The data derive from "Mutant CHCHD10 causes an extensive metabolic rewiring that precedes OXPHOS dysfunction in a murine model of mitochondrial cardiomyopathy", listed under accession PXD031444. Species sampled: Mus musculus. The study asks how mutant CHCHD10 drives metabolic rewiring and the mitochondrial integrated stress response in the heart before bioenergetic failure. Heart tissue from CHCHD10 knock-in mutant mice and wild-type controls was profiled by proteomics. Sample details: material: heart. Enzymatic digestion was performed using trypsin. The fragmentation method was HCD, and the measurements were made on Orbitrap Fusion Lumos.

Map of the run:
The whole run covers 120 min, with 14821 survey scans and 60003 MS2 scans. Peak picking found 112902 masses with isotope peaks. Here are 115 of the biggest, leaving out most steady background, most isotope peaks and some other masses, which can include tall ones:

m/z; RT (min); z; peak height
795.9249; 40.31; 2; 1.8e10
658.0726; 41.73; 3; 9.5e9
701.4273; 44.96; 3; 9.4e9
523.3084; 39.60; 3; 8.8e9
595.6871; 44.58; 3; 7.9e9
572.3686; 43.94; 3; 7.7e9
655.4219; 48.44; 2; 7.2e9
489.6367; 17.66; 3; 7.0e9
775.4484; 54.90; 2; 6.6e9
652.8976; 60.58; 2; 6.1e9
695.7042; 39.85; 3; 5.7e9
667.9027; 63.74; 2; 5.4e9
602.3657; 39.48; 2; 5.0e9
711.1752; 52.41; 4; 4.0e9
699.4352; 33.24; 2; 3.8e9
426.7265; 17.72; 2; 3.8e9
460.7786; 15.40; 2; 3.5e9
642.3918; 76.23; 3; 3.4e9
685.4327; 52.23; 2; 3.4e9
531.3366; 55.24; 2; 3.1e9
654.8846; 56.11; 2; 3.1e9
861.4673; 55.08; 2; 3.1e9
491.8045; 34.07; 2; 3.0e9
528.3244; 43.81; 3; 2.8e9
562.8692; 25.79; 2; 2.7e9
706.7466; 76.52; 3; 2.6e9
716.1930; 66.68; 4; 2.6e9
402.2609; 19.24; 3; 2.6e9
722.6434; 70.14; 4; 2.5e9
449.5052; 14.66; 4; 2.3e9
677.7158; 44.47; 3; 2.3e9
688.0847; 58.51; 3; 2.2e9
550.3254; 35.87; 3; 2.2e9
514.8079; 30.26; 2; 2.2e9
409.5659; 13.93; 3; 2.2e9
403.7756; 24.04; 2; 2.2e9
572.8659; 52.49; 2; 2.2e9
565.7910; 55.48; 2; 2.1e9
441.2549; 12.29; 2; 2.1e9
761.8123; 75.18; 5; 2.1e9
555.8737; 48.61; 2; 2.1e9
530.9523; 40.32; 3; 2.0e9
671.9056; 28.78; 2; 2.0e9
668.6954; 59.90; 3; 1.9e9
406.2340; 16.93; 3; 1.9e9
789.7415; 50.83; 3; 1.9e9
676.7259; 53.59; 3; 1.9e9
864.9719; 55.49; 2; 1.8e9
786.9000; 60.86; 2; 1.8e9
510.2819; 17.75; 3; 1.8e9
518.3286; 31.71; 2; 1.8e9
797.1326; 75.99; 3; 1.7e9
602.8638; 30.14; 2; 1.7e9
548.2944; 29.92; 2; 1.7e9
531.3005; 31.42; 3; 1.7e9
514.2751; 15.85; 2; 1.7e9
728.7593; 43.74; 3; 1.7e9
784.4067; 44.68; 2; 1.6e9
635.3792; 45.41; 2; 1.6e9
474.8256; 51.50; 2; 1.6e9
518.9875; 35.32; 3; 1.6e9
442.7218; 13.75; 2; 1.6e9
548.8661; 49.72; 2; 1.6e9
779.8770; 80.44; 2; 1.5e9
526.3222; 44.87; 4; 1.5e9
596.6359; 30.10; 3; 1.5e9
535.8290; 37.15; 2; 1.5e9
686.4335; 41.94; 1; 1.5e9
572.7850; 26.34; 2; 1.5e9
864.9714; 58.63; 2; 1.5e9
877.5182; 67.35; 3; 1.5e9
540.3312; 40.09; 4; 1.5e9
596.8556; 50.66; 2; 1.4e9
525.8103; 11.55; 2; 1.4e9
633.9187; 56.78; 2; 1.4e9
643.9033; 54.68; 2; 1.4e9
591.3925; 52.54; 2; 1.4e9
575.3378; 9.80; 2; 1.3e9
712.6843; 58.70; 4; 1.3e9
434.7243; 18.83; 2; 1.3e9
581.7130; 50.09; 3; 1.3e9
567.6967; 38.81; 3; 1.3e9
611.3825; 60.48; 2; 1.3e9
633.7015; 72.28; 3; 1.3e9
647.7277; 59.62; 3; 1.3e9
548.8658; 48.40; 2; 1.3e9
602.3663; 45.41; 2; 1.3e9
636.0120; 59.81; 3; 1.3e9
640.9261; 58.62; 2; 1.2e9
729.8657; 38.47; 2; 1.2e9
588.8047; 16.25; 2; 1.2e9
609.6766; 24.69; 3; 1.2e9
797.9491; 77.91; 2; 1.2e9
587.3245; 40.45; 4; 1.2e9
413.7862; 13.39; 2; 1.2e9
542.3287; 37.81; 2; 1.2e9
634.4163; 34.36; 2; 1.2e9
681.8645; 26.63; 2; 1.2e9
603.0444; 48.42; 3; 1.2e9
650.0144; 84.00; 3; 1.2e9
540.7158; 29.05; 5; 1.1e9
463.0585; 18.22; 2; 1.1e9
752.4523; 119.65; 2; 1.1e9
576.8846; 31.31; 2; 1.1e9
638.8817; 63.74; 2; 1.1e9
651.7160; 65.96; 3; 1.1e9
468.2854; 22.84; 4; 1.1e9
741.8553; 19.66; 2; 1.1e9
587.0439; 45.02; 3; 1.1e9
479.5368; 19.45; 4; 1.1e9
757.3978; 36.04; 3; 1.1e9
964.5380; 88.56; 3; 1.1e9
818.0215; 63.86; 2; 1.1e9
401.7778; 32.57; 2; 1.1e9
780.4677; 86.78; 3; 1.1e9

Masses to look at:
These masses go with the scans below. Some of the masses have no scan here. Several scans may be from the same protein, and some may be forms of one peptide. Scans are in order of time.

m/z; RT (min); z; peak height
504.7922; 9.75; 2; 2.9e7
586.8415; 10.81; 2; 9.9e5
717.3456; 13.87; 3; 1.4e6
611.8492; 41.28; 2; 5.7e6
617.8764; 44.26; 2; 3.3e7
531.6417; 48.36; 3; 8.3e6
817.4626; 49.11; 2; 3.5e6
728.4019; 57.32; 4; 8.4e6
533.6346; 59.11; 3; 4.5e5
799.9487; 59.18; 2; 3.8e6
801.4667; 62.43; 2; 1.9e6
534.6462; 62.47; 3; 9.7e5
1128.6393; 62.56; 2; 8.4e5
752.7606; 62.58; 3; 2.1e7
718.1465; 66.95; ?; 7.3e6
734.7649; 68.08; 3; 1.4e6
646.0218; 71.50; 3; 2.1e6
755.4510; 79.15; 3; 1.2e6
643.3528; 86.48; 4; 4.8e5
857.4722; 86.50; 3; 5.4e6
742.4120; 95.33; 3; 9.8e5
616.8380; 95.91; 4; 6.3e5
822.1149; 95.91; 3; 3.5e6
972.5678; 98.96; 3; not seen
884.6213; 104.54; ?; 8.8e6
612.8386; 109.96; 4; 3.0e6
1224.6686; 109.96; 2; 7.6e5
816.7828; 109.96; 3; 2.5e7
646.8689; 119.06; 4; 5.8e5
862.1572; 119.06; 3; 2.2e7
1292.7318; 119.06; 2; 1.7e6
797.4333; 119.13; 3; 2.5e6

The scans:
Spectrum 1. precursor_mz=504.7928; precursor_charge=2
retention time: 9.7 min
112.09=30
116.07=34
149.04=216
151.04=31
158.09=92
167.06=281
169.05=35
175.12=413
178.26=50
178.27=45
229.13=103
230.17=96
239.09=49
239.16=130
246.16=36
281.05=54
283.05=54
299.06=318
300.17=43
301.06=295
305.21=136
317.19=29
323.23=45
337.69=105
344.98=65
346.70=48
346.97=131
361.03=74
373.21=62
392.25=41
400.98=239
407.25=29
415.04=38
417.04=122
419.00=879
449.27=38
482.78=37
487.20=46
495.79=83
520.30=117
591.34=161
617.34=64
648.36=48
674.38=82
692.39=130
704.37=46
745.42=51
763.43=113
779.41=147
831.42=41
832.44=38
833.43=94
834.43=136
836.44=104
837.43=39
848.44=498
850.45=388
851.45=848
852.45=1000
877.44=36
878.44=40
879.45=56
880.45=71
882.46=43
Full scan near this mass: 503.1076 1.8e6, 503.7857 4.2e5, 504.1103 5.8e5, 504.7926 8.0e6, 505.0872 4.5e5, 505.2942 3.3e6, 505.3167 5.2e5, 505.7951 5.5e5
Proposed peptides:
- (tmtpro)-SGAATAAR (99%)
Protein: Heparin binding growth factor (Hdgf, A0AA74KSY4)
Peak annotations: 175.12 is y1 | 591.34 is b4 | 305.21 is intact tag | 692.39 is b5 | 520.30 is b3 | 763.43 is b6 | 229.13 is y2-NH3 | 158.09 is y1-NH3 | 495.79 is p-H2O^2+ | 674.38 is b5-H2O | 617.34 is y7 | 745.42 is b6-H2O | 300.17 is y3-NH3 | 392.25 is b1 | 449.27 is b2 | 246.16 is y2 | 112.09 is R-NH3 immonium | 317.19 is y3

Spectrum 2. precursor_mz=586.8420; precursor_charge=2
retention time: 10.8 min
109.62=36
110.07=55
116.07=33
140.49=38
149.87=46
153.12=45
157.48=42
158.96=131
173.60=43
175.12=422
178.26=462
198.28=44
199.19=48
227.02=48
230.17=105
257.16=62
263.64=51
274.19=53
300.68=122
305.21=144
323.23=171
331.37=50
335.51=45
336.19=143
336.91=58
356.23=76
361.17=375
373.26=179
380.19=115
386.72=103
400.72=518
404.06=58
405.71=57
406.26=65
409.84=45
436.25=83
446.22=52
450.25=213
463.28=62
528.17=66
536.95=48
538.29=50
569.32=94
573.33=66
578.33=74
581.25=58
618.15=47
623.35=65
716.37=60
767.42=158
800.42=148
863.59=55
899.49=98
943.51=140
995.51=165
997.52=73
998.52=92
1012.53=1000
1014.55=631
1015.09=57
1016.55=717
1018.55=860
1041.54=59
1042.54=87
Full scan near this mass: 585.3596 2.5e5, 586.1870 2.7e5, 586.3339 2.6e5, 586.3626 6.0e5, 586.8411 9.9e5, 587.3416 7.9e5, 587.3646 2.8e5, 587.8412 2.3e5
Proposed peptides:
- (tmtpro)-TGHAEVVR (99%)
Protein: Mitochondrial peptide methionine sulfoxide reductase (Msra, Q9D6Y7)
Peak annotations: 400.72 is b5^2+ | 175.12 is y1 | 450.25 is b6^2+ | 373.26 is y3 | 767.42 is y7 | 800.42 is b5 | 305.21 is intact tag | 336.19 is b4^2+ | 899.49 is b6 | 356.23 is y3-NH3 | 578.33 is p-NH3^2+ | 573.33 is y5 | 406.26 is b1 | 257.16 is y2-NH3 | 463.28 is b2 | 110.07 is H immonium | 274.19 is y2

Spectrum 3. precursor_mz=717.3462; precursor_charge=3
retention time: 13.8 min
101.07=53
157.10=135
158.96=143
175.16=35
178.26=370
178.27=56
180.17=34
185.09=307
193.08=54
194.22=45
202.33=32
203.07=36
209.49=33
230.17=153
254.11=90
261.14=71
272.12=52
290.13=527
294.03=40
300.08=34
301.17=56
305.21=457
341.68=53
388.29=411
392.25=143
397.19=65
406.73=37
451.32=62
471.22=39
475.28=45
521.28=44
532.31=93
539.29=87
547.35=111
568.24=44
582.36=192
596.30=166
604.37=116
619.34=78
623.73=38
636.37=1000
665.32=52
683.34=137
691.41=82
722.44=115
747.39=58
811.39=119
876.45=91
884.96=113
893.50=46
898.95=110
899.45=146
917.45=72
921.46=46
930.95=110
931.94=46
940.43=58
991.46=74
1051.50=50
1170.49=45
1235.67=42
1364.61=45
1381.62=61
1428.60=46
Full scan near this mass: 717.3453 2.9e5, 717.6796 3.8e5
Proposed peptides:
- (tmtpro)-SM(ox)GSQEDDSGNK(tmtpro)PSS (99%)
Protein: COP9 signalosome complex subunit 3 (Cops3, O88543)
Peak annotations: 290.13 is y3 | 305.21 is intact tag | 596.30 is b3 | 392.25 is b1 | 683.34 is b4 | 811.39 is b5 | 604.37 is int(GNK(tmtpro)) | 722.44 is y4 | 930.95 is b12^2+ | 532.31 is b3-CH4SO | 539.29 is b2 | 691.41 is int(SGNK(tmtpro)) | 619.34 is b4-CH4SO | 991.46 is b7-CH4SO | 940.43 is b6 | 747.39 is b5-CH4SO | 193.08 is y2 | 101.07 is Q immonium | 665.32 is b4-H2O | 272.12 is y3-H2O | 893.50 is y6 | 1428.60 is b11 | 475.28 is b2-CH4SO | 1170.49 is b8 | 521.28 is b2-H2O

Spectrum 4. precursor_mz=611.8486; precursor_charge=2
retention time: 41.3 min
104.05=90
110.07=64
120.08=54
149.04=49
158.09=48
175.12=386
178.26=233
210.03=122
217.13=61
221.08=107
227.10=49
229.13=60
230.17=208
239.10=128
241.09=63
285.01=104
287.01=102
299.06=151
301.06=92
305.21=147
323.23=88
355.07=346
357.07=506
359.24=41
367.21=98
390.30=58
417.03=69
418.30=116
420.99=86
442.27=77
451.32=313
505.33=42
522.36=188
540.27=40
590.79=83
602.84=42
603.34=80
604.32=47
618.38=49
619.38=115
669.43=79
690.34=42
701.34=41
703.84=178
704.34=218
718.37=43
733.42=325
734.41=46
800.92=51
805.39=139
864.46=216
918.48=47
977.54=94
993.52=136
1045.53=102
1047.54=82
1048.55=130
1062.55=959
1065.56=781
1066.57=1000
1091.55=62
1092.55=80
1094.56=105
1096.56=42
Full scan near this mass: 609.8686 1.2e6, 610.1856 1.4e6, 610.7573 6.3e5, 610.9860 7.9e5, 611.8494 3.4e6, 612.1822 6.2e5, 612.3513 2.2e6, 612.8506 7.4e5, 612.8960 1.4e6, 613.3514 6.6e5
Proposed peptides:
- (tmtpro)-LSNNMLAR (99%)
Protein: Carboxypeptidase N subunit 2 (Cpn2, Q9DBB9)
Peak annotations: 175.12 is y1 | 733.42 is b4 | 864.46 is b5 | 305.21 is intact tag | 805.39 is y7 | 418.30 is b1 | 619.38 is b3 | 977.54 is b6 | 104.05 is M immonium | 603.34 is p-NH3^2+ | 229.13 is y2-NH3 | 390.30 is a1 | 158.09 is y1-NH3 | 604.32 is y5 | 718.37 is y6 | 602.84 is p-H2O^2+ | 505.33 is b2 | 359.24 is y3 | 701.34 is y6-NH3

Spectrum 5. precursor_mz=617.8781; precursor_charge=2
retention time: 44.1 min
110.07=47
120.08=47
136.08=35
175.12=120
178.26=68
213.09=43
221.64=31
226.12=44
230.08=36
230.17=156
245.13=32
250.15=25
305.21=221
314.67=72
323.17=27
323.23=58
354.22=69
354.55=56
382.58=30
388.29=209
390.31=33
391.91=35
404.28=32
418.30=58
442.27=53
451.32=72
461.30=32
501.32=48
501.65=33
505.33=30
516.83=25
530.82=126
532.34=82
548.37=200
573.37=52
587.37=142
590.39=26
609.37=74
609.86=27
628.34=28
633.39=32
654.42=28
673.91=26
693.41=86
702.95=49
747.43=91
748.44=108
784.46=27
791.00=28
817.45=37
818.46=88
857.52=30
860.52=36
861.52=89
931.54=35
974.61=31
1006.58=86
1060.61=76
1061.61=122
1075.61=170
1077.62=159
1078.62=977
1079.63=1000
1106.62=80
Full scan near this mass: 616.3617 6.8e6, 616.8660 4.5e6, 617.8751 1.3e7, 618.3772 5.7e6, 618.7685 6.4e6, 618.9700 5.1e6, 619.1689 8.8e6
Proposed peptides:
- (tmtpro)-LSQNLISR (90%)
Protein: Prolargin (Prelp, Q9JK53)
Peak annotations: 305.21 is intact tag | 175.12 is y1 | 747.43 is b4 | 418.30 is b1 | 817.45 is y7 | 860.52 is b5 | 390.31 is a1 | 245.13 is y2-NH3 | 633.39 is b3 | 505.33 is b2

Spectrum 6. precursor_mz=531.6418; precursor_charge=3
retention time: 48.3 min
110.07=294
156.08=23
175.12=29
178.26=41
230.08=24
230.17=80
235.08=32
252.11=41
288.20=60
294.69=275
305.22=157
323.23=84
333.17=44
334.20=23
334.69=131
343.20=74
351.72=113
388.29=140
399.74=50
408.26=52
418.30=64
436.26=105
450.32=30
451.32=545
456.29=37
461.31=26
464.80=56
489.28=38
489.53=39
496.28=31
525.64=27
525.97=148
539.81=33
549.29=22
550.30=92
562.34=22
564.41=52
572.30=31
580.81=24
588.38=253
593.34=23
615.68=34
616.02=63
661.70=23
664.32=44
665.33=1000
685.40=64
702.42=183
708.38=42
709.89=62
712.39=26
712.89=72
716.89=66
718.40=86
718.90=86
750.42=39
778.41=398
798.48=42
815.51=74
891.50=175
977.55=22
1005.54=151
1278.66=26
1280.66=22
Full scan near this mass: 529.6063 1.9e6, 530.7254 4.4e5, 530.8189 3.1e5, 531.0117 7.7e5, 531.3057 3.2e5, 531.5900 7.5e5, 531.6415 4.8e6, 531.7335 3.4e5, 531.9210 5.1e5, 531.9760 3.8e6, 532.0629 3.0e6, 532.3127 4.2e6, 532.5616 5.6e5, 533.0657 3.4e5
Proposed peptides:
- (tmtpro)-MNDILNHK(tmtpro) (99%)
Protein: Bleomycin hydrolase (Blmh, Q8R016)
Peak annotations: 665.33 is b3 | 451.32 is y1 | 778.41 is b4 | 110.07 is H immonium | 294.69 is y2^2+ | 588.38 is y2 | 702.42 is y3 | 891.50 is b5 | 305.22 is intact tag | 1005.54 is b6 | 525.97 is p-NH3^3+ | 351.72 is y3^2+ | 436.26 is b1 | 550.30 is b2 | 815.51 is y4 | 343.20 is y3-NH3^2+ | 685.40 is y3-NH3 | 464.80 is y5^2+ | 408.26 is y4^2+ | 399.74 is y4-NH3^2+ | 798.48 is y4-NH3 | 252.11 is int(NH) | 750.42 is a4 | 456.29 is y5-NH3^2+ | 525.64 is p-H2O^3+ | 230.08 is int(ND) | 977.55 is a6

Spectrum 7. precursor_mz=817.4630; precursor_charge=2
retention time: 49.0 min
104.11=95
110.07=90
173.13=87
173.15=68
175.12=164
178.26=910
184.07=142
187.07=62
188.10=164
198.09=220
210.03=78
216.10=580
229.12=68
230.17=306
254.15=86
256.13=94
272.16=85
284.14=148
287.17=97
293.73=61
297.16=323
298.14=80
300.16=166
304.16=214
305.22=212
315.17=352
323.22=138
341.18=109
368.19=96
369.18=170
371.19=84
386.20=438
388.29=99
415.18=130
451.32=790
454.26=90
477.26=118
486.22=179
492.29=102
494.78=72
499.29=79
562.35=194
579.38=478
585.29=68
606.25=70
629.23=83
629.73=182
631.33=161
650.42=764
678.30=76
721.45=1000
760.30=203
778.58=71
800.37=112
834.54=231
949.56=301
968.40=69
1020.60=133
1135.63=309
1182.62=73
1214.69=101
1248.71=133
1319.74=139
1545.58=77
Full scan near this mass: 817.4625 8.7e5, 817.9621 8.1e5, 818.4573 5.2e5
Proposed peptides:
- NTVALDADIAAQK(tmtpro) (99%)
Protein: Very low-density lipoprotein receptor (Vldlr, P98156)
Peak annotations: 721.45 is y4 | 451.32 is y1 | 650.42 is y3 | 216.10 is b2 | 579.38 is y2 | 386.20 is b4 | 315.17 is b3 | 297.16 is b3-H2O | 1135.63 is y8 | 949.56 is y6 | 834.54 is y5 | 198.09 is b2-H2O | 305.22 is intact tag | 562.35 is y2-NH3 | 369.18 is b4-NH3 | 300.16 is int(ALD) | 188.10 is a2 | 1319.74 is y10 | 1020.60 is y7 | 1248.71 is y9 | 415.18 is int(LDAD) | 800.37 is b8 | 287.17 is a3 | 368.19 is b4-H2O | 254.15 is int(TVA-H2O) | 272.16 is int(TVA) | 371.19 is int(ALDA) | 298.14 is b3-NH3 | 499.29 is b5 | 229.12 is int(LD) | 187.07 is int(DA)

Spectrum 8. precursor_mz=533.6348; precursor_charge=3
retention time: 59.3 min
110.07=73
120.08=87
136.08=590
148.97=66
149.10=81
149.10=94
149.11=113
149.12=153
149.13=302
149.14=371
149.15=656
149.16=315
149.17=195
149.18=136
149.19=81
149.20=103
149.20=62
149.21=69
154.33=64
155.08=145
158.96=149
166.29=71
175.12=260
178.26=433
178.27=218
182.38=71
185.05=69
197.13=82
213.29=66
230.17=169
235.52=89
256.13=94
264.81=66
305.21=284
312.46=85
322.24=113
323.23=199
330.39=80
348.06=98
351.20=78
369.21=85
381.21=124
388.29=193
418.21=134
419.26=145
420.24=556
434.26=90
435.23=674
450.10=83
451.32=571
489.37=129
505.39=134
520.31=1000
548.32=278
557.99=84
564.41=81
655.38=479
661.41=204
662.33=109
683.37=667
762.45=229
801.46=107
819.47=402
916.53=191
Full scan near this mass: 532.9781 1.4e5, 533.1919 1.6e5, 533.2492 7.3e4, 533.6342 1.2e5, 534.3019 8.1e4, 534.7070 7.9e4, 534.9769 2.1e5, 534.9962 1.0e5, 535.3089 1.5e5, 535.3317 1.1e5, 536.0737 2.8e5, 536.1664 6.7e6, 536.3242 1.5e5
Proposed peptides:
- (tmtpro)-SAGYPGTLIPYR (99%)
Protein: Dehydrogenase/reductase SDR family member 11 (Dhrs11, Q3U0B3)
Peak annotations: 520.31 is b3 | 435.23 is y3 | 683.37 is b4 | 136.08 is Y immonium | 655.38 is a4 | 819.47 is y7 | 305.21 is intact tag | 548.32 is y4 | 175.12 is y1 | 762.45 is y6 | 661.41 is y5 | 916.53 is y8 | 418.21 is y3-NH3 | 801.46 is y7-H2O | 256.13 is int(PGT) | 369.21 is int(PGTL)

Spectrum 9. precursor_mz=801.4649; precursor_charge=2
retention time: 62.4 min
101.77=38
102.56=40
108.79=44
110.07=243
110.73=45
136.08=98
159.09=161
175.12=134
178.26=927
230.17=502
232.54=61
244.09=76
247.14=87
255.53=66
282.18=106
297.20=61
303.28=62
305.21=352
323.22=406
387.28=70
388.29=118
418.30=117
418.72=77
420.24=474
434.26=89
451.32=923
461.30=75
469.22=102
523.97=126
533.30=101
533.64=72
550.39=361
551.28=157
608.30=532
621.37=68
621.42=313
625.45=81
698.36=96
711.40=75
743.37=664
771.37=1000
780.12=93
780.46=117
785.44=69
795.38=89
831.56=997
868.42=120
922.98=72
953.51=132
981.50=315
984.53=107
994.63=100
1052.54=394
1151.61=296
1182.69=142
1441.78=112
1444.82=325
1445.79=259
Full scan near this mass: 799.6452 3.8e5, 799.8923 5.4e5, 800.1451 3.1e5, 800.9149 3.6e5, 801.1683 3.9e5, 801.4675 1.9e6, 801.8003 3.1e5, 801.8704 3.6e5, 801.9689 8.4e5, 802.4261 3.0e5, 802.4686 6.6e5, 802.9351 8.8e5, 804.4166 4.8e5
Proposed peptides:
- (tmtpro)-DMGYPLAVK(tmtpro) (99%)
Protein: Ubiquitin carboxyl-terminal hydrolase 13 (Usp13, Q5BKP2)
Peak annotations: 771.37 is b4 | 831.56 is y5 | 451.32 is y1 | 743.37 is a4 | 608.30 is b3 | 420.24 is b1 | 1052.54 is b7 | 550.39 is y2 | 305.21 is intact tag | 981.50 is b6 | 621.42 is y3 | 1151.61 is b8 | 551.28 is b2 | 1182.69 is y8 | 953.51 is a6 | 868.42 is b5 | 282.18 is int(PLA) | 994.63 is y6 | 136.08 is Y immonium

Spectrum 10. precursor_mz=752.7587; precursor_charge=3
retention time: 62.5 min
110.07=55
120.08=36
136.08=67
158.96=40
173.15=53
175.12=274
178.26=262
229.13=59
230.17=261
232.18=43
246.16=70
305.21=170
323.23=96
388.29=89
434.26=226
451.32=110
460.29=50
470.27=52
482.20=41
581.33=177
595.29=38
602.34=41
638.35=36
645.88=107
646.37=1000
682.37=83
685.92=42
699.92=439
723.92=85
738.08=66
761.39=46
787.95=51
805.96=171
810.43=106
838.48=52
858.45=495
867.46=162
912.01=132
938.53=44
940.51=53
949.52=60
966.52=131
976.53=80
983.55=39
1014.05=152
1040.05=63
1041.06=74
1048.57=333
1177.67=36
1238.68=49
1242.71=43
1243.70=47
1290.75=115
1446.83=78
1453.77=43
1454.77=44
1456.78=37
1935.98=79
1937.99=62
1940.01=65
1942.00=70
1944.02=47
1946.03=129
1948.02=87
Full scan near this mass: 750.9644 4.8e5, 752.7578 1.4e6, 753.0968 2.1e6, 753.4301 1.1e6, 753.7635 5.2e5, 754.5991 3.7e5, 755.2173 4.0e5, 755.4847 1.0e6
Proposed peptides:
- (tmtpro)-EFTQGVK(tmtpro)PDWTIAR (99%)
Protein: m-AAA protease-interacting protein 1, mitochondrial (Maip1, Q8BHE8)
Peak annotations: 646.37 is y5 | 858.45 is y7 | 699.92 is b7^2+ | 175.12 is y1 | 434.26 is b1 | 581.33 is b2 | 805.96 is b9^2+ | 305.21 is intact tag | 867.46 is b5 | 912.01 is y13^2+ | 966.52 is b6 | 1290.75 is y8 | 645.88 is y8^2+ | 810.43 is b4 | 723.92 is y10^2+ | 682.37 is b3 | 1446.83 is y10 | 246.16 is y2 | 949.52 is b11^2+ | 229.13 is y2-NH3 | 940.51 is b11-H2O^2+ | 838.48 is y12^2+ | 787.95 is y11^2+ | 460.29 is y4 | 761.39 is y6 | 938.53 is a6 | 120.08 is F immonium

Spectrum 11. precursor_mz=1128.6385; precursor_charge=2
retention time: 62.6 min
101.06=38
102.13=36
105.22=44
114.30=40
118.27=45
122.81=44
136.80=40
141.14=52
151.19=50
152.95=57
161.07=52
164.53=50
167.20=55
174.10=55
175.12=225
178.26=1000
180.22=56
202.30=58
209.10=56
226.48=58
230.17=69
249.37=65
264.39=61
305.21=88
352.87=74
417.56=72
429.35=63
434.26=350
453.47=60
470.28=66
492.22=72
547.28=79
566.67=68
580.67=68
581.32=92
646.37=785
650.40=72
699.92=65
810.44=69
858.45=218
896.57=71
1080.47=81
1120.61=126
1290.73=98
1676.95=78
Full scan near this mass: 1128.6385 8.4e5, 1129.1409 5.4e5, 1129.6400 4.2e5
Same neutral mass as scan 10, at another charge and at about the same time. Shared peaks include that scan's b1, b2, b4, y1, y5 and y7.
Proposed peptides:
- (tmtpro)-EFTQGVK(tmtpro)PDWTIAR (99%)
Protein: m-AAA protease-interacting protein 1, mitochondrial (Maip1, Q8BHE8)
Peak annotations: 646.37 is y5 | 434.26 is b1 | 175.12 is y1 | 858.45 is y7 | 581.32 is b2 | 305.21 is intact tag | 810.44 is b4

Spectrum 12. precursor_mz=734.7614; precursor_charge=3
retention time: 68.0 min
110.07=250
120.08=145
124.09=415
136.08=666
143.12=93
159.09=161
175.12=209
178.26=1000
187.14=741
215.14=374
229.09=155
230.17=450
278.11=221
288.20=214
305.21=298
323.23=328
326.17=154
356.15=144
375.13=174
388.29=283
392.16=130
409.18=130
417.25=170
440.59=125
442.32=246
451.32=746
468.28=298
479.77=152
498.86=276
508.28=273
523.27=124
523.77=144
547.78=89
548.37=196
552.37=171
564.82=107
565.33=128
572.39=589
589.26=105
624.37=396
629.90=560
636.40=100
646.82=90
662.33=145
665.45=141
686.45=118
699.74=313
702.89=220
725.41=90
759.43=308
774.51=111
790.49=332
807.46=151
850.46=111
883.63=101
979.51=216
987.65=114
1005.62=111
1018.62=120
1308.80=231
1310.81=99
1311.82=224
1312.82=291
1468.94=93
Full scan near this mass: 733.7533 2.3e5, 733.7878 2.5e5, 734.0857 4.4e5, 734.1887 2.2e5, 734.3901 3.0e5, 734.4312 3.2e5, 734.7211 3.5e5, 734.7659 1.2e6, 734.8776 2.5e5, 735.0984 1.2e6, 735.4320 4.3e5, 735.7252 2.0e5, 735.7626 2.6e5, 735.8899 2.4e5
Proposed peptides:
- TLYNNQPIDFLK(tmtpro)K(tmtpro) (90%)
Protein: Bleomycin hydrolase (Blmh, Q8R016)
Peak annotations: 451.32 is y1 | 187.14 is a2 | 136.08 is Y immonium | 572.39 is y4^2+ | 629.90 is y5^2+ | 215.14 is b2 | 790.49 is y8-NH3^2+ | 305.21 is intact tag | 498.86 is y3^2+ | 442.32 is y2^2+ | 326.17 is int(PID) | 120.08 is F immonium | 392.16 is int(YNN) | 1018.62 is int(PIDFLK(tmtpro)) | 686.45 is y6^2+ | 589.26 is b5-NH3 | 883.63 is y2 | 1468.94 is y7

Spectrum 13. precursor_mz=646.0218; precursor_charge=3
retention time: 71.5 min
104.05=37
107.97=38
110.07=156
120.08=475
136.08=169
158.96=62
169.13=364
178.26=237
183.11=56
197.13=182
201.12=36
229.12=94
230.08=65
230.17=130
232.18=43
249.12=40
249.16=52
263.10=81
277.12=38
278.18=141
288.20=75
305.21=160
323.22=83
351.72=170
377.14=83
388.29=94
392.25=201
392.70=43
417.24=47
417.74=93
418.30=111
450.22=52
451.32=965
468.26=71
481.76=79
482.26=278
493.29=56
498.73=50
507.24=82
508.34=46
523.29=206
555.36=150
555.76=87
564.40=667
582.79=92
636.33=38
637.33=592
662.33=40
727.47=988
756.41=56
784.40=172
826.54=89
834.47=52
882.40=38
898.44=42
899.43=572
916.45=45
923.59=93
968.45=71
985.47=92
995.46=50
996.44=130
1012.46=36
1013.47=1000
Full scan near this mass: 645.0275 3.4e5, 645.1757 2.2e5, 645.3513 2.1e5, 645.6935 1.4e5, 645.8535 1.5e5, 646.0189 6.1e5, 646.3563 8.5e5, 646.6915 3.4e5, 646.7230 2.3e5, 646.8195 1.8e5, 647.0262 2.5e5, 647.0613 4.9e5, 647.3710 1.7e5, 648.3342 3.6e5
Proposed peptides:
- (tmtpro)-SMNFDNPVYLK(tmtpro) (99%)
Protein: Very low-density lipoprotein receptor (Vldlr, P98156)
Peak annotations: 1013.47 is b6 | 727.47 is y3 | 451.32 is y1 | 564.40 is y2 | 637.33 is b3 | 899.43 is b5 | 120.08 is F immonium | 169.13 is int(PV-CO) | 523.29 is b2 | 392.25 is b1 | 197.13 is int(PV) | 784.40 is b4 | 136.08 is Y immonium | 305.21 is intact tag | 996.44 is b6-NH3 | 923.59 is y5 | 985.47 is a6 | 826.54 is y4 | 377.14 is int(NFD) | 263.10 is int(FD) | 230.08 is int(DN) | 756.41 is a4 | 995.46 is b6-H2O | 882.40 is b5-NH3 | 104.05 is M immonium

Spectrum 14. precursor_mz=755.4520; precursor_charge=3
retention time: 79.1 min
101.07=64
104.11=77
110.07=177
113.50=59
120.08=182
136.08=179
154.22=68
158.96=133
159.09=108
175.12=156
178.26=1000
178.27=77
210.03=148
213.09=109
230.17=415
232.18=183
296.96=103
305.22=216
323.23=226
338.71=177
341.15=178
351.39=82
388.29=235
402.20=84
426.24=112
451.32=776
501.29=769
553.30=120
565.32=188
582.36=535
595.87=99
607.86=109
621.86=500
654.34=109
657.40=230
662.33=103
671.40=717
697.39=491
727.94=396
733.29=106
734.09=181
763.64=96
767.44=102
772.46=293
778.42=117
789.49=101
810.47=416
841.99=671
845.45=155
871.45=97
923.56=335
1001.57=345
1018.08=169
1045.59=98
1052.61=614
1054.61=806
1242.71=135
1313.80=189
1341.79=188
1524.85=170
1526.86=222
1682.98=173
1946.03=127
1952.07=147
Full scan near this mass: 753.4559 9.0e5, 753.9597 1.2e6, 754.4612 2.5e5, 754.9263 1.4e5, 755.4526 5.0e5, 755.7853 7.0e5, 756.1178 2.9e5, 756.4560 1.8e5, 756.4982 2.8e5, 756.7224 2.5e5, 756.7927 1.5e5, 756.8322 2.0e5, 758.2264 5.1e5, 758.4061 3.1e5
Proposed peptides:
- (tmtpro)-GTGRIPDQLVILDMK(tmtpro) (99%)
Protein: Transmembrane emp24 domain-containing protein 10 (Tmed10, Q9D1D4)
Peak annotations: 451.32 is y1 | 501.29 is b7^2+ | 671.40 is b10^2+ | 841.99 is b13^2+ | 582.36 is y2 | 621.86 is b9^2+ | 697.39 is y3 | 810.47 is y4 | 727.94 is b11^2+ | 1001.57 is b7 | 923.56 is y5 | 772.46 is b5-NH3 | 305.22 is intact tag | 1313.80 is a10 | 565.32 is b8^2+ | 1341.79 is b10 | 341.15 is int(PDQ) | 338.71 is b4^2+ | 1682.98 is b13 | 1242.71 is b9 | 553.30 is int(PDQLV) | 213.09 is int(PD) | 789.49 is b5 | 101.07 is Q immonium

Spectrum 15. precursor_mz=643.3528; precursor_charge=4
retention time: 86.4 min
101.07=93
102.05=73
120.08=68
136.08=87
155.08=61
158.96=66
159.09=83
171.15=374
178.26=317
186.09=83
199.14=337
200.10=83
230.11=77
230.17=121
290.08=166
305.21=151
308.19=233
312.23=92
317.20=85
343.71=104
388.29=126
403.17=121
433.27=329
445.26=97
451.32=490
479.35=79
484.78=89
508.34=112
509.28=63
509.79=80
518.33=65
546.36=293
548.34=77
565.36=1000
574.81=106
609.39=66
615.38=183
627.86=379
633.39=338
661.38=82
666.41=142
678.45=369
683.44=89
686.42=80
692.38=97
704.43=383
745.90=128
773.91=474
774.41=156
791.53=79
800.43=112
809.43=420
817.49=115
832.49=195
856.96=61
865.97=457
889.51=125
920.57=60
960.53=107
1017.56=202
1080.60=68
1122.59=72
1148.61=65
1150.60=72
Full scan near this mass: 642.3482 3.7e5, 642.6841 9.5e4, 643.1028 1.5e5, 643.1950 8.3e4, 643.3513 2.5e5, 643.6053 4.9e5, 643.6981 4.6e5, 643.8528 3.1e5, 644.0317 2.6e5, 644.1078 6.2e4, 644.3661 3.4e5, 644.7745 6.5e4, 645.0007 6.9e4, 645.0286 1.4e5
Proposed peptides:
- (tmtpro)-QLSAQGQMTQLC(cam)ELINK(tmtpro) (99%)
Protein: COP9 signalosome complex subunit 3 (Cops3, O88543)
Peak annotations: 565.36 is y2 | 451.32 is y1 | 704.43 is b4 | 678.45 is y3 | 633.39 is b3 | 433.27 is b1 | 546.36 is b2 | 1017.56 is b7 | 832.49 is b5 | 615.38 is b3-H2O | 305.21 is intact tag | 889.51 is b6 | 403.17 is int(LC(cam)E) | 101.07 is Q immonium | 661.38 is y8^2+ | 686.42 is b4-H2O | 791.53 is y4 | 548.34 is y2-NH3 | 102.05 is E immonium | 1080.60 is y6 | 1148.61 is b8 | 920.57 is y5

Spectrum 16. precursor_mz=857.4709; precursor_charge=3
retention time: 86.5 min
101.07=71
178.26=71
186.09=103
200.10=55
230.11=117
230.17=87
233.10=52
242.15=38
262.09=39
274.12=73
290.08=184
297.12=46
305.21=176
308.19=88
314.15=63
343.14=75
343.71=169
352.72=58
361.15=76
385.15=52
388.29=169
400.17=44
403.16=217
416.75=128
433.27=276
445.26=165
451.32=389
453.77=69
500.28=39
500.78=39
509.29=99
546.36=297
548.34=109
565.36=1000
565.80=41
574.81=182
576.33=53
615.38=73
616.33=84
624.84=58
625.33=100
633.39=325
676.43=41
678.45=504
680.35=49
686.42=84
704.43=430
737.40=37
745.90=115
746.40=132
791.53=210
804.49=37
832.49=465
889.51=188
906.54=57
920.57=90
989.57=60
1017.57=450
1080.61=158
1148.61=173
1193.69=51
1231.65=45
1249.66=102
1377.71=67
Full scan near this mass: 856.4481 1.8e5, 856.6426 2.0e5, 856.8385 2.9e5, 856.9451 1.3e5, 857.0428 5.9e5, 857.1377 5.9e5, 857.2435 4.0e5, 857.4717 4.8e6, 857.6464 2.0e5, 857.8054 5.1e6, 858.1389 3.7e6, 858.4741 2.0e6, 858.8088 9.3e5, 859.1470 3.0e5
Same neutral mass as scan 15, in a different charge state and at about the same time. Shared peaks include scan 15's b7, b8, y1, y2, y3, y4, y5 and y6.
Proposed peptides:
- (tmtpro)-QLSAQGQMTQLC(cam)ELINK(tmtpro) (99%)
Protein: COP9 signalosome complex subunit 3 (Cops3, O88543)
Peak annotations: 565.36 is y2 | 678.45 is y3 | 832.49 is b5 | 1017.57 is b7 | 704.43 is b4 | 451.32 is y1 | 633.39 is b3 | 546.36 is b2 | 433.27 is b1 | 403.16 is int(LC(cam)E) | 791.53 is y4 | 889.51 is b6 | 290.08 is int(C(cam)E) | 305.21 is intact tag | 1148.61 is b8 | 1080.61 is y6 | 230.11 is int(TQ) | 548.34 is y2-NH3 | 186.09 is int(QG) | 1249.66 is b9 | 920.57 is y5 | 686.42 is b4-H2O | 361.15 is int(QMT) | 343.14 is int(QMT-H2O) | 274.12 is int(LC(cam)) | 615.38 is b3-H2O | 101.07 is Q immonium | 1377.71 is b10 | 314.15 is int(QGQ) | 989.57 is a7 | 200.10 is int(AQ) | 385.15 is int(LC(cam)E-H2O) | 233.10 is int(MT) | 1193.69 is y7 | 1231.65 is b9-H2O | 676.43 is a4 | 262.09 is int(C(cam)E-CO) | 242.15 is int(QL) | 804.49 is a5

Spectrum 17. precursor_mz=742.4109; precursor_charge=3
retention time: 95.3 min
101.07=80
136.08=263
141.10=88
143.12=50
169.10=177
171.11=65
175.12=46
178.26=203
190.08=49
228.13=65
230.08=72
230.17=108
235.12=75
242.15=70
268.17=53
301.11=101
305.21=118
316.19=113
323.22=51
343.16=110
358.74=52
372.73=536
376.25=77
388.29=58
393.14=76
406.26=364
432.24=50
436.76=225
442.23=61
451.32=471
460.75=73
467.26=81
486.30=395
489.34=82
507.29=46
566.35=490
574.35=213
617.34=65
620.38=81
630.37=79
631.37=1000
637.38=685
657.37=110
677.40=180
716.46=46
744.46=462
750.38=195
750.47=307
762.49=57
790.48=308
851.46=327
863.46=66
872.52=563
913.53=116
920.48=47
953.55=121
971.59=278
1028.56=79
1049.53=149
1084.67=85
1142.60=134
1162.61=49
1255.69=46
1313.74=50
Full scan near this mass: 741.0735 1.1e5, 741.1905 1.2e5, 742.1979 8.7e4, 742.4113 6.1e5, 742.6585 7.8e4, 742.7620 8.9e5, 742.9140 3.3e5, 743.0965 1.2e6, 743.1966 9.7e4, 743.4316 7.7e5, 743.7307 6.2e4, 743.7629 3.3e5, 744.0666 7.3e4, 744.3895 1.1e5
Proposed peptides:
- (tmtpro)-MAAGDLGELLVPHMPTIR (90%)
Protein: Ubiquitin carboxyl-terminal hydrolase 13 (Usp13, Q5BKP2)
Peak annotations: 851.46 is y7 | 750.38 is b5 | 1049.53 is b8 | 305.21 is intact tag | 863.46 is b6 | 617.34 is y5 | 1162.61 is b9 | 920.48 is b7 | 507.29 is b2 | 175.12 is y1
Another precursor seems to contribute: (tmtpro)-TPAGLQVLNDYLADK(tmtpro) (3+, m/z 742.76): 451.32 is y1 | 566.35 is y2 | 574.35 is b3 | 631.37 is b4 | 637.38 is y3 | 744.46 is b5 | 750.47 is y4 | 872.52 is b6 | 913.53 is y5 | 971.59 is b7 | 1028.56 is y6 | 1084.67 is b8 | 1142.60 is y7 | 1255.69 is y8 | 1313.74 is b10

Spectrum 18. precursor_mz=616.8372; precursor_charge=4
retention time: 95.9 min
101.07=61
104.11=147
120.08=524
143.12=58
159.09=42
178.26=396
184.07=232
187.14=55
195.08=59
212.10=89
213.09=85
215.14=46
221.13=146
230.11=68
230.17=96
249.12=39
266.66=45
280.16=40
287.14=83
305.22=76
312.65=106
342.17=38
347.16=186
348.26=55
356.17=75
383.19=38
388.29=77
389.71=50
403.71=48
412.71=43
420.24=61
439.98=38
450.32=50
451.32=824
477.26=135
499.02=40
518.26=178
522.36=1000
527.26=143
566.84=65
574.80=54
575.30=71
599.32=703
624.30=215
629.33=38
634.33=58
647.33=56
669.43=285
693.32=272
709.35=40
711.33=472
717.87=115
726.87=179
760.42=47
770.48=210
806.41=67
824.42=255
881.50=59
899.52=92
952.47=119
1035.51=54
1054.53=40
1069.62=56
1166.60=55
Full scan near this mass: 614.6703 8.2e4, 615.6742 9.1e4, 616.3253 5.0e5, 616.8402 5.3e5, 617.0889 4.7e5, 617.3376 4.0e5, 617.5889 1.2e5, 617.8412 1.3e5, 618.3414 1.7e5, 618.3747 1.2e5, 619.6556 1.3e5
Proposed peptides:
- (tmtpro)-DGM(ox)SLQTLTQGLETFAK(tmtpro) (99%)
Protein: Magnesium-dependent phosphatase 1 (Mdp1, Q9D967)
Peak annotations: 522.36 is y2 | 451.32 is y1 | 120.08 is F immonium | 711.33 is b4 | 669.43 is y3 | 693.32 is b4-H2O | 824.42 is b5 | 624.30 is b3 | 770.48 is y4 | 221.13 is int(TF-CO) | 477.26 is b2 | 952.47 is b6 | 899.52 is y5 | 212.10 is int(QT-H2O) | 287.14 is int(TQG) | 305.22 is intact tag | 230.11 is int(QT) | 806.41 is b5-H2O | 420.24 is b1 | 101.07 is Q immonium | 881.50 is y5-H2O | 647.33 is b4-CH4SO | 1069.62 is y7 | 1166.60 is b8 | 187.14 is int(TL-CO) | 1035.51 is b7-H2O | 760.42 is b5-CH4SO | 215.14 is int(TL) | 249.12 is int(TF)

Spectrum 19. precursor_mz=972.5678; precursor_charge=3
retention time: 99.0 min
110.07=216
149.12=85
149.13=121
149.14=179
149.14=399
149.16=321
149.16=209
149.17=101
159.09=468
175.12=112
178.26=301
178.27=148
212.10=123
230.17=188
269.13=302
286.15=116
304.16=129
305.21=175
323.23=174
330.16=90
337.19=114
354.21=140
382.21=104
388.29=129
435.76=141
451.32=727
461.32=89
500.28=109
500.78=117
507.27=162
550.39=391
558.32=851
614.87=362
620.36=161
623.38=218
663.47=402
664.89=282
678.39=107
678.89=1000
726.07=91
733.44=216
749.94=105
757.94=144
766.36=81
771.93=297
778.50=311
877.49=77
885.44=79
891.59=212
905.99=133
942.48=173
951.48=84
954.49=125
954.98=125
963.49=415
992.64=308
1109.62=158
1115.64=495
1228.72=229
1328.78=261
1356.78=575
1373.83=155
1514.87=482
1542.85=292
Proposed peptides:
- (tmtpro)-RPLVTEDIQWPNGITLDLVK(tmtpro) (99%)
Protein: Very low-density lipoprotein receptor (Vldlr, P98156)
Peak annotations: 678.89 is b9^2+ | 558.32 is b7^2+ | 451.32 is y1 | 1356.78 is b9 | 1115.64 is b7 | 1514.87 is a10 | 159.09 is W immonium | 663.47 is y3 | 550.39 is y2 | 614.87 is b8^2+ | 778.50 is y4 | 992.64 is y6 | 269.13 is int(PNG) | 771.93 is b10^2+ | 1542.85 is b10 | 1228.72 is b8 | 891.59 is y5 | 305.21 is intact tag | 1373.83 is y10 | 905.99 is b13^2+ | 212.10 is int(PN) | 382.21 is int(PNGI) | 330.16 is int(VTE) | 461.32 is b1 | 877.49 is b12^2+

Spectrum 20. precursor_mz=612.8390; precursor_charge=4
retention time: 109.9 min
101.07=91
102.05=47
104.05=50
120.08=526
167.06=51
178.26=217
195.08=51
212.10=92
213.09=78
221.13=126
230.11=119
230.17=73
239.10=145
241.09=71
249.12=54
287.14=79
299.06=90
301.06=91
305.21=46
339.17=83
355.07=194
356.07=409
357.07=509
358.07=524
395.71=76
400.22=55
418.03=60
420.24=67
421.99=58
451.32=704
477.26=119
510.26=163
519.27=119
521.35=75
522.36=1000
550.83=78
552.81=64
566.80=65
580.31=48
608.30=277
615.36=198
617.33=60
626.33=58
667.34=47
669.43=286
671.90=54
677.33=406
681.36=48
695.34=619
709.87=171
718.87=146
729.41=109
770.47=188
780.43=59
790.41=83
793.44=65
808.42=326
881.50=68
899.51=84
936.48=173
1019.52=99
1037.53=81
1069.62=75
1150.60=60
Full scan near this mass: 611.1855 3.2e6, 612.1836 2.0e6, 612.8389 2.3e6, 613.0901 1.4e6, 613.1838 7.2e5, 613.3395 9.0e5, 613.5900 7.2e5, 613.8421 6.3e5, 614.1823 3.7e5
Compared with scan 18, this peptide measures about 15.99 Da lighter. Shared peaks include that scan's b1, b2, y1, y2, y3, y4, y5 and y7. Shifted by that mass: scan 18's b3 to 608.30, b4 to 695.34, b5 to 808.42, b6 to 936.48, b8 to 1150.60.
Proposed peptides:
- (tmtpro)-DGMSLQTLTQGLETFAK(tmtpro) (99%)
Protein: Magnesium-dependent phosphatase 1 (Mdp1, Q9D967)
Peak annotations: 522.36 is y2 | 451.32 is y1 | 695.34 is b4 | 120.08 is F immonium | 677.33 is b4-H2O | 808.42 is b5 | 669.43 is y3 | 608.30 is b3 | 770.47 is y4 | 936.48 is b6 | 221.13 is int(TF-CO) | 230.11 is int(QT) | 477.26 is b2 | 1019.52 is b7-H2O | 212.10 is int(QT-H2O) | 101.07 is Q immonium | 899.51 is y5 | 790.41 is b5-H2O | 1037.53 is b7 | 287.14 is int(TQG) | 1069.62 is y7 | 881.50 is y5-H2O | 420.24 is b1 | 1150.60 is b8 | 780.43 is a5 | 400.22 is int(LTQG) | 249.12 is int(TF) | 104.05 is M immonium | 580.31 is a3 | 667.34 is a4 | 102.05 is E immonium | 305.21 is intact tag

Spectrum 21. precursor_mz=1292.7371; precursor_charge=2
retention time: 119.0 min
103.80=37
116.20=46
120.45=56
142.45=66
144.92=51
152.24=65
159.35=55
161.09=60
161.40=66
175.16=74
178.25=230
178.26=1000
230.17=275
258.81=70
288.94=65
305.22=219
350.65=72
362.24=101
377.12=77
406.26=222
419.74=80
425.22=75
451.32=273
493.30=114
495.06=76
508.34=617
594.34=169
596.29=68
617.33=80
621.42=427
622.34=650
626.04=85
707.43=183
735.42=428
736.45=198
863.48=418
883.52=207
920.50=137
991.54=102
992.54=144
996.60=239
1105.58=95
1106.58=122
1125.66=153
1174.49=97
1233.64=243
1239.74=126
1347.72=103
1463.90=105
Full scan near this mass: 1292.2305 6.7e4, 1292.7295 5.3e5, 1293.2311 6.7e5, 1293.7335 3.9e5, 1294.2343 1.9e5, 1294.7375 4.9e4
Proposed peptides:
- (tmtpro)-TSEIQGANQLLELFDLGK(tmtpro) (90%)
Protein: Magnesium-dependent phosphatase 1 (Mdp1, Q9D967)
Peak annotations: 622.34 is b3 | 508.34 is y2 | 735.42 is b4 | 621.42 is y3 | 863.48 is b5 | 451.32 is y1 | 1233.64 is b9 | 996.60 is y6 | 406.26 is b1 | 305.22 is intact tag | 883.52 is y5 | 736.45 is y4 | 707.43 is a4 | 594.34 is a3 | 1125.66 is y7 | 920.50 is b6 | 1106.58 is b8 isotope | 493.30 is b2 | 991.54 is b7 | 1105.58 is b8

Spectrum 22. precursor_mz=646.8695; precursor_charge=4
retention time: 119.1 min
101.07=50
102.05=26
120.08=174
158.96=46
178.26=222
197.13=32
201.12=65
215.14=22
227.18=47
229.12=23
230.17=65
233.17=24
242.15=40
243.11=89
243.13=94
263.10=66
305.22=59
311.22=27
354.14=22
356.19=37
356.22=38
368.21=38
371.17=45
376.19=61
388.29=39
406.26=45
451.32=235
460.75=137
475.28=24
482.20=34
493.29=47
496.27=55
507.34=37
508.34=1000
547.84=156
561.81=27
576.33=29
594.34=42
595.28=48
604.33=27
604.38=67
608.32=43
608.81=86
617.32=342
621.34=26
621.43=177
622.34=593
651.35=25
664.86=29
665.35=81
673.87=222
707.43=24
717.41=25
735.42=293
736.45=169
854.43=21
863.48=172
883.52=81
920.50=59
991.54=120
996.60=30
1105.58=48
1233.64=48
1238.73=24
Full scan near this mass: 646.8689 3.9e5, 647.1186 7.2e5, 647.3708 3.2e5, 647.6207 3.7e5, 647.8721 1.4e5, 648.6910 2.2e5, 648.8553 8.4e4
The same neutral mass as scan 21, in a different charge state and at about the same time. The peaks in common include scan 21's b8, b9, y1, y2, y3, y4, y5 and y6.
Proposed peptides:
- (tmtpro)-TSEIQGANQLLELFDLGK(tmtpro) (99%)
Protein: Magnesium-dependent phosphatase 1 (Mdp1, Q9D967)
Peak annotations: 508.34 is y2 | 622.34 is b3 | 735.42 is b4 | 451.32 is y1 | 621.43 is y3 | 120.08 is F immonium | 863.48 is b5 | 736.45 is y4 | 991.54 is b7 | 243.13 is int(EI) | 243.11 is int(NQ) | 883.52 is y5 | 263.10 is int(FD) | 201.12 is int(DL-CO) | 376.19 is int(LFD) | 305.22 is intact tag | 920.50 is b6 | 101.07 is Q immonium | 1105.58 is b8 | 1233.64 is b9 | 493.29 is b2 | 227.18 is int(LL) | 371.17 is int(QGAN) | 406.26 is b1 | 594.34 is a3 | 242.15 is int(IQ) | 356.22 is int(LLE) | 356.19 is int(NQL) | 996.60 is y6 | 604.33 is b3-H2O | 311.22 is y3^2+ | 102.05 is E immonium | 717.41 is b4-H2O | 475.28 is b2-H2O | 707.43 is a4 | 1238.73 is y8 | 229.12 is int(DL) | 215.14 is int(EI-CO)

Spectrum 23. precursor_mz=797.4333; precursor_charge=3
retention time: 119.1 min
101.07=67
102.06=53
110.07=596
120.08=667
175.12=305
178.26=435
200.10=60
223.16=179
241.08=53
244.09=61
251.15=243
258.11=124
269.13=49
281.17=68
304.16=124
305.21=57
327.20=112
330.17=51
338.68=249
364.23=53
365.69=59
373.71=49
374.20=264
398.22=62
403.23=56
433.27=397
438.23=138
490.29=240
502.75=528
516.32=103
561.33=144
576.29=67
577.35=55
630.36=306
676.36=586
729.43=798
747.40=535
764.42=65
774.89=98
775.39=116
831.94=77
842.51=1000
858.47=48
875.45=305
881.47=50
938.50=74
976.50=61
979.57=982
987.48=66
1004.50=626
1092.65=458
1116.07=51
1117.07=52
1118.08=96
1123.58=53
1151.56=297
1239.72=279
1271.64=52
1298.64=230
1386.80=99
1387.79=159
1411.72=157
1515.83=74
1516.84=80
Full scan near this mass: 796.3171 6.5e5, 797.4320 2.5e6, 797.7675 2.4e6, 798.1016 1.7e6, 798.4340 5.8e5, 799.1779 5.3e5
Proposed peptides:
- (tmtpro)-QQDAQEFFLHLVNLVER (99%)
Protein: Ubiquitin carboxyl-terminal hydrolase 13 (Usp13, Q5BKP2)
Peak annotations: 842.51 is y7 | 979.57 is y8 | 729.43 is y6 | 120.08 is F immonium | 1004.50 is b6 | 110.07 is H immonium | 676.36 is b3 | 747.40 is b4 | 1092.65 is y9 | 433.27 is b1 | 630.36 is y5 | 175.12 is y1 | 875.45 is b5 | 1151.56 is b7 | 1239.72 is y10 | 251.15 is int(LH) | 490.29 is y8^2+ | 1298.64 is b8 | 223.16 is int(LH-CO) | 1411.72 is b9 | 561.33 is b2 | 258.11 is int(QE) | 304.16 is y2 | 775.39 is b10^2+ isotope | 327.20 is int(LVN) | 516.32 is y4 | 1386.80 is y11 | 774.89 is b10^2+ | 1516.84 is y12 isotope | 1515.83 is y12 | 101.07 is Q immonium | 987.48 is b6-NH3 | 398.22 is int(FLH) | 244.09 is int(QD) | 976.50 is a6 | 200.10 is int(AQ) | 305.21 is intact tag | 403.23 is y3 | 1123.58 is a7 | 364.23 is int(LHL) | 102.06 is E immonium

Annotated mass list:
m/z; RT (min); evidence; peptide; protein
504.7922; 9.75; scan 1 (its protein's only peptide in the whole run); (tmtpro)-SGAATAAR; Hdgf (rests on one peptide)
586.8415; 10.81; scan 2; (tmtpro)-TGHAEVVR; Msra
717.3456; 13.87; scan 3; (tmtpro)-SM(ox)GSQEDDSGNK(tmtpro)PSS; Cops3
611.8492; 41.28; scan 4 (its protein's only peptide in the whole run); (tmtpro)-LSNNMLAR; Cpn2 (rests on one peptide)
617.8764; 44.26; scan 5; (tmtpro)-LSQNLISR; Prelp
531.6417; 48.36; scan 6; (tmtpro)-MNDILNHK(tmtpro); Blmh
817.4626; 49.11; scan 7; NTVALDADIAAQK(tmtpro); Vldlr
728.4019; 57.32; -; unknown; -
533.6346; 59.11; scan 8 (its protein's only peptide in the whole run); (tmtpro)-SAGYPGTLIPYR; Dhrs11 (rests on one peptide)
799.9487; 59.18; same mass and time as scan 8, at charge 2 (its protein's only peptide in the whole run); (tmtpro)-SAGYPGTLIPYR; Dhrs11 (rests on one peptide)
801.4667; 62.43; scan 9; (tmtpro)-DMGYPLAVK(tmtpro); Usp13
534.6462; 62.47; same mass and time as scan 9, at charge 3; (tmtpro)-DMGYPLAVK(tmtpro); Usp13
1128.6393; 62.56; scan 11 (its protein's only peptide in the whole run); (tmtpro)-EFTQGVK(tmtpro)PDWTIAR; Maip1 (rests on one peptide)
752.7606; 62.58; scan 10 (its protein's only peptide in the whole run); (tmtpro)-EFTQGVK(tmtpro)PDWTIAR; Maip1 (rests on one peptide)
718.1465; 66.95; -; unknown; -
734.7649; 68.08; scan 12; TLYNNQPIDFLK(tmtpro)K(tmtpro); Blmh
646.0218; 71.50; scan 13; (tmtpro)-SMNFDNPVYLK(tmtpro); Vldlr
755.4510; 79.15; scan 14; (tmtpro)-GTGRIPDQLVILDMK(tmtpro); Tmed10
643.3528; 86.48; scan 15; (tmtpro)-QLSAQGQMTQLC(cam)ELINK(tmtpro); Cops3
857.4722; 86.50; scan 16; (tmtpro)-QLSAQGQMTQLC(cam)ELINK(tmtpro); Cops3
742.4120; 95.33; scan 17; (tmtpro)-MAAGDLGELLVPHMPTIR; Usp13
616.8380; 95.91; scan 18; (tmtpro)-DGM(ox)SLQTLTQGLETFAK(tmtpro); Mdp1
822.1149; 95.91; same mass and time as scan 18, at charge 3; (tmtpro)-DGM(ox)SLQTLTQGLETFAK(tmtpro); Mdp1
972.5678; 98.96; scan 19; (tmtpro)-RPLVTEDIQWPNGITLDLVK(tmtpro); Vldlr
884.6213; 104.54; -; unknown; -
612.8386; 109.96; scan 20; (tmtpro)-DGMSLQTLTQGLETFAK(tmtpro); Mdp1
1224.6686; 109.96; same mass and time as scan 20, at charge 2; (tmtpro)-DGMSLQTLTQGLETFAK(tmtpro); Mdp1
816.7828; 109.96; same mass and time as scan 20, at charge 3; (tmtpro)-DGMSLQTLTQGLETFAK(tmtpro); Mdp1
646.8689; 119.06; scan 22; (tmtpro)-TSEIQGANQLLELFDLGK(tmtpro); Mdp1
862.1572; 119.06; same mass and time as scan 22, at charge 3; (tmtpro)-TSEIQGANQLLELFDLGK(tmtpro); Mdp1
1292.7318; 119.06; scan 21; (tmtpro)-TSEIQGANQLLELFDLGK(tmtpro); Mdp1
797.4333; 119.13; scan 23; (tmtpro)-QQDAQEFFLHLVNLVER; Usp13

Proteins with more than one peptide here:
- Scans 3, 15 and 16: 2 peptides of COP9 signalosome complex subunit 3 (Cops3, O88543). These scans cover residues 14-30 and 407-421 of its 423 residues.
- Scans 6 and 12: 2 peptides of Bleomycin hydrolase (Blmh, Q8R016). These scans cover residues 177-184 and 298-310 of its 455 residues.
- Scans 7, 13 and 19: 3 peptides of Very low-density lipoprotein receptor (Vldlr, P98156). These scans cover residues 470-482, 592-611 and 829-839 of its 873 residues.
- Scans 9, 17 and 23: 3 peptides of Ubiquitin carboxyl-terminal hydrolase 13 (Usp13, Q5BKP2). These scans cover residues 17-34, 249-257 and 443-459 of its 858 residues.
- Scans 18, 20, 21 and 22: 2 peptides of Magnesium-dependent phosphatase 1 (Mdp1, Q9D967). These scans cover residues 71-88 and 143-159 of its 164 residues.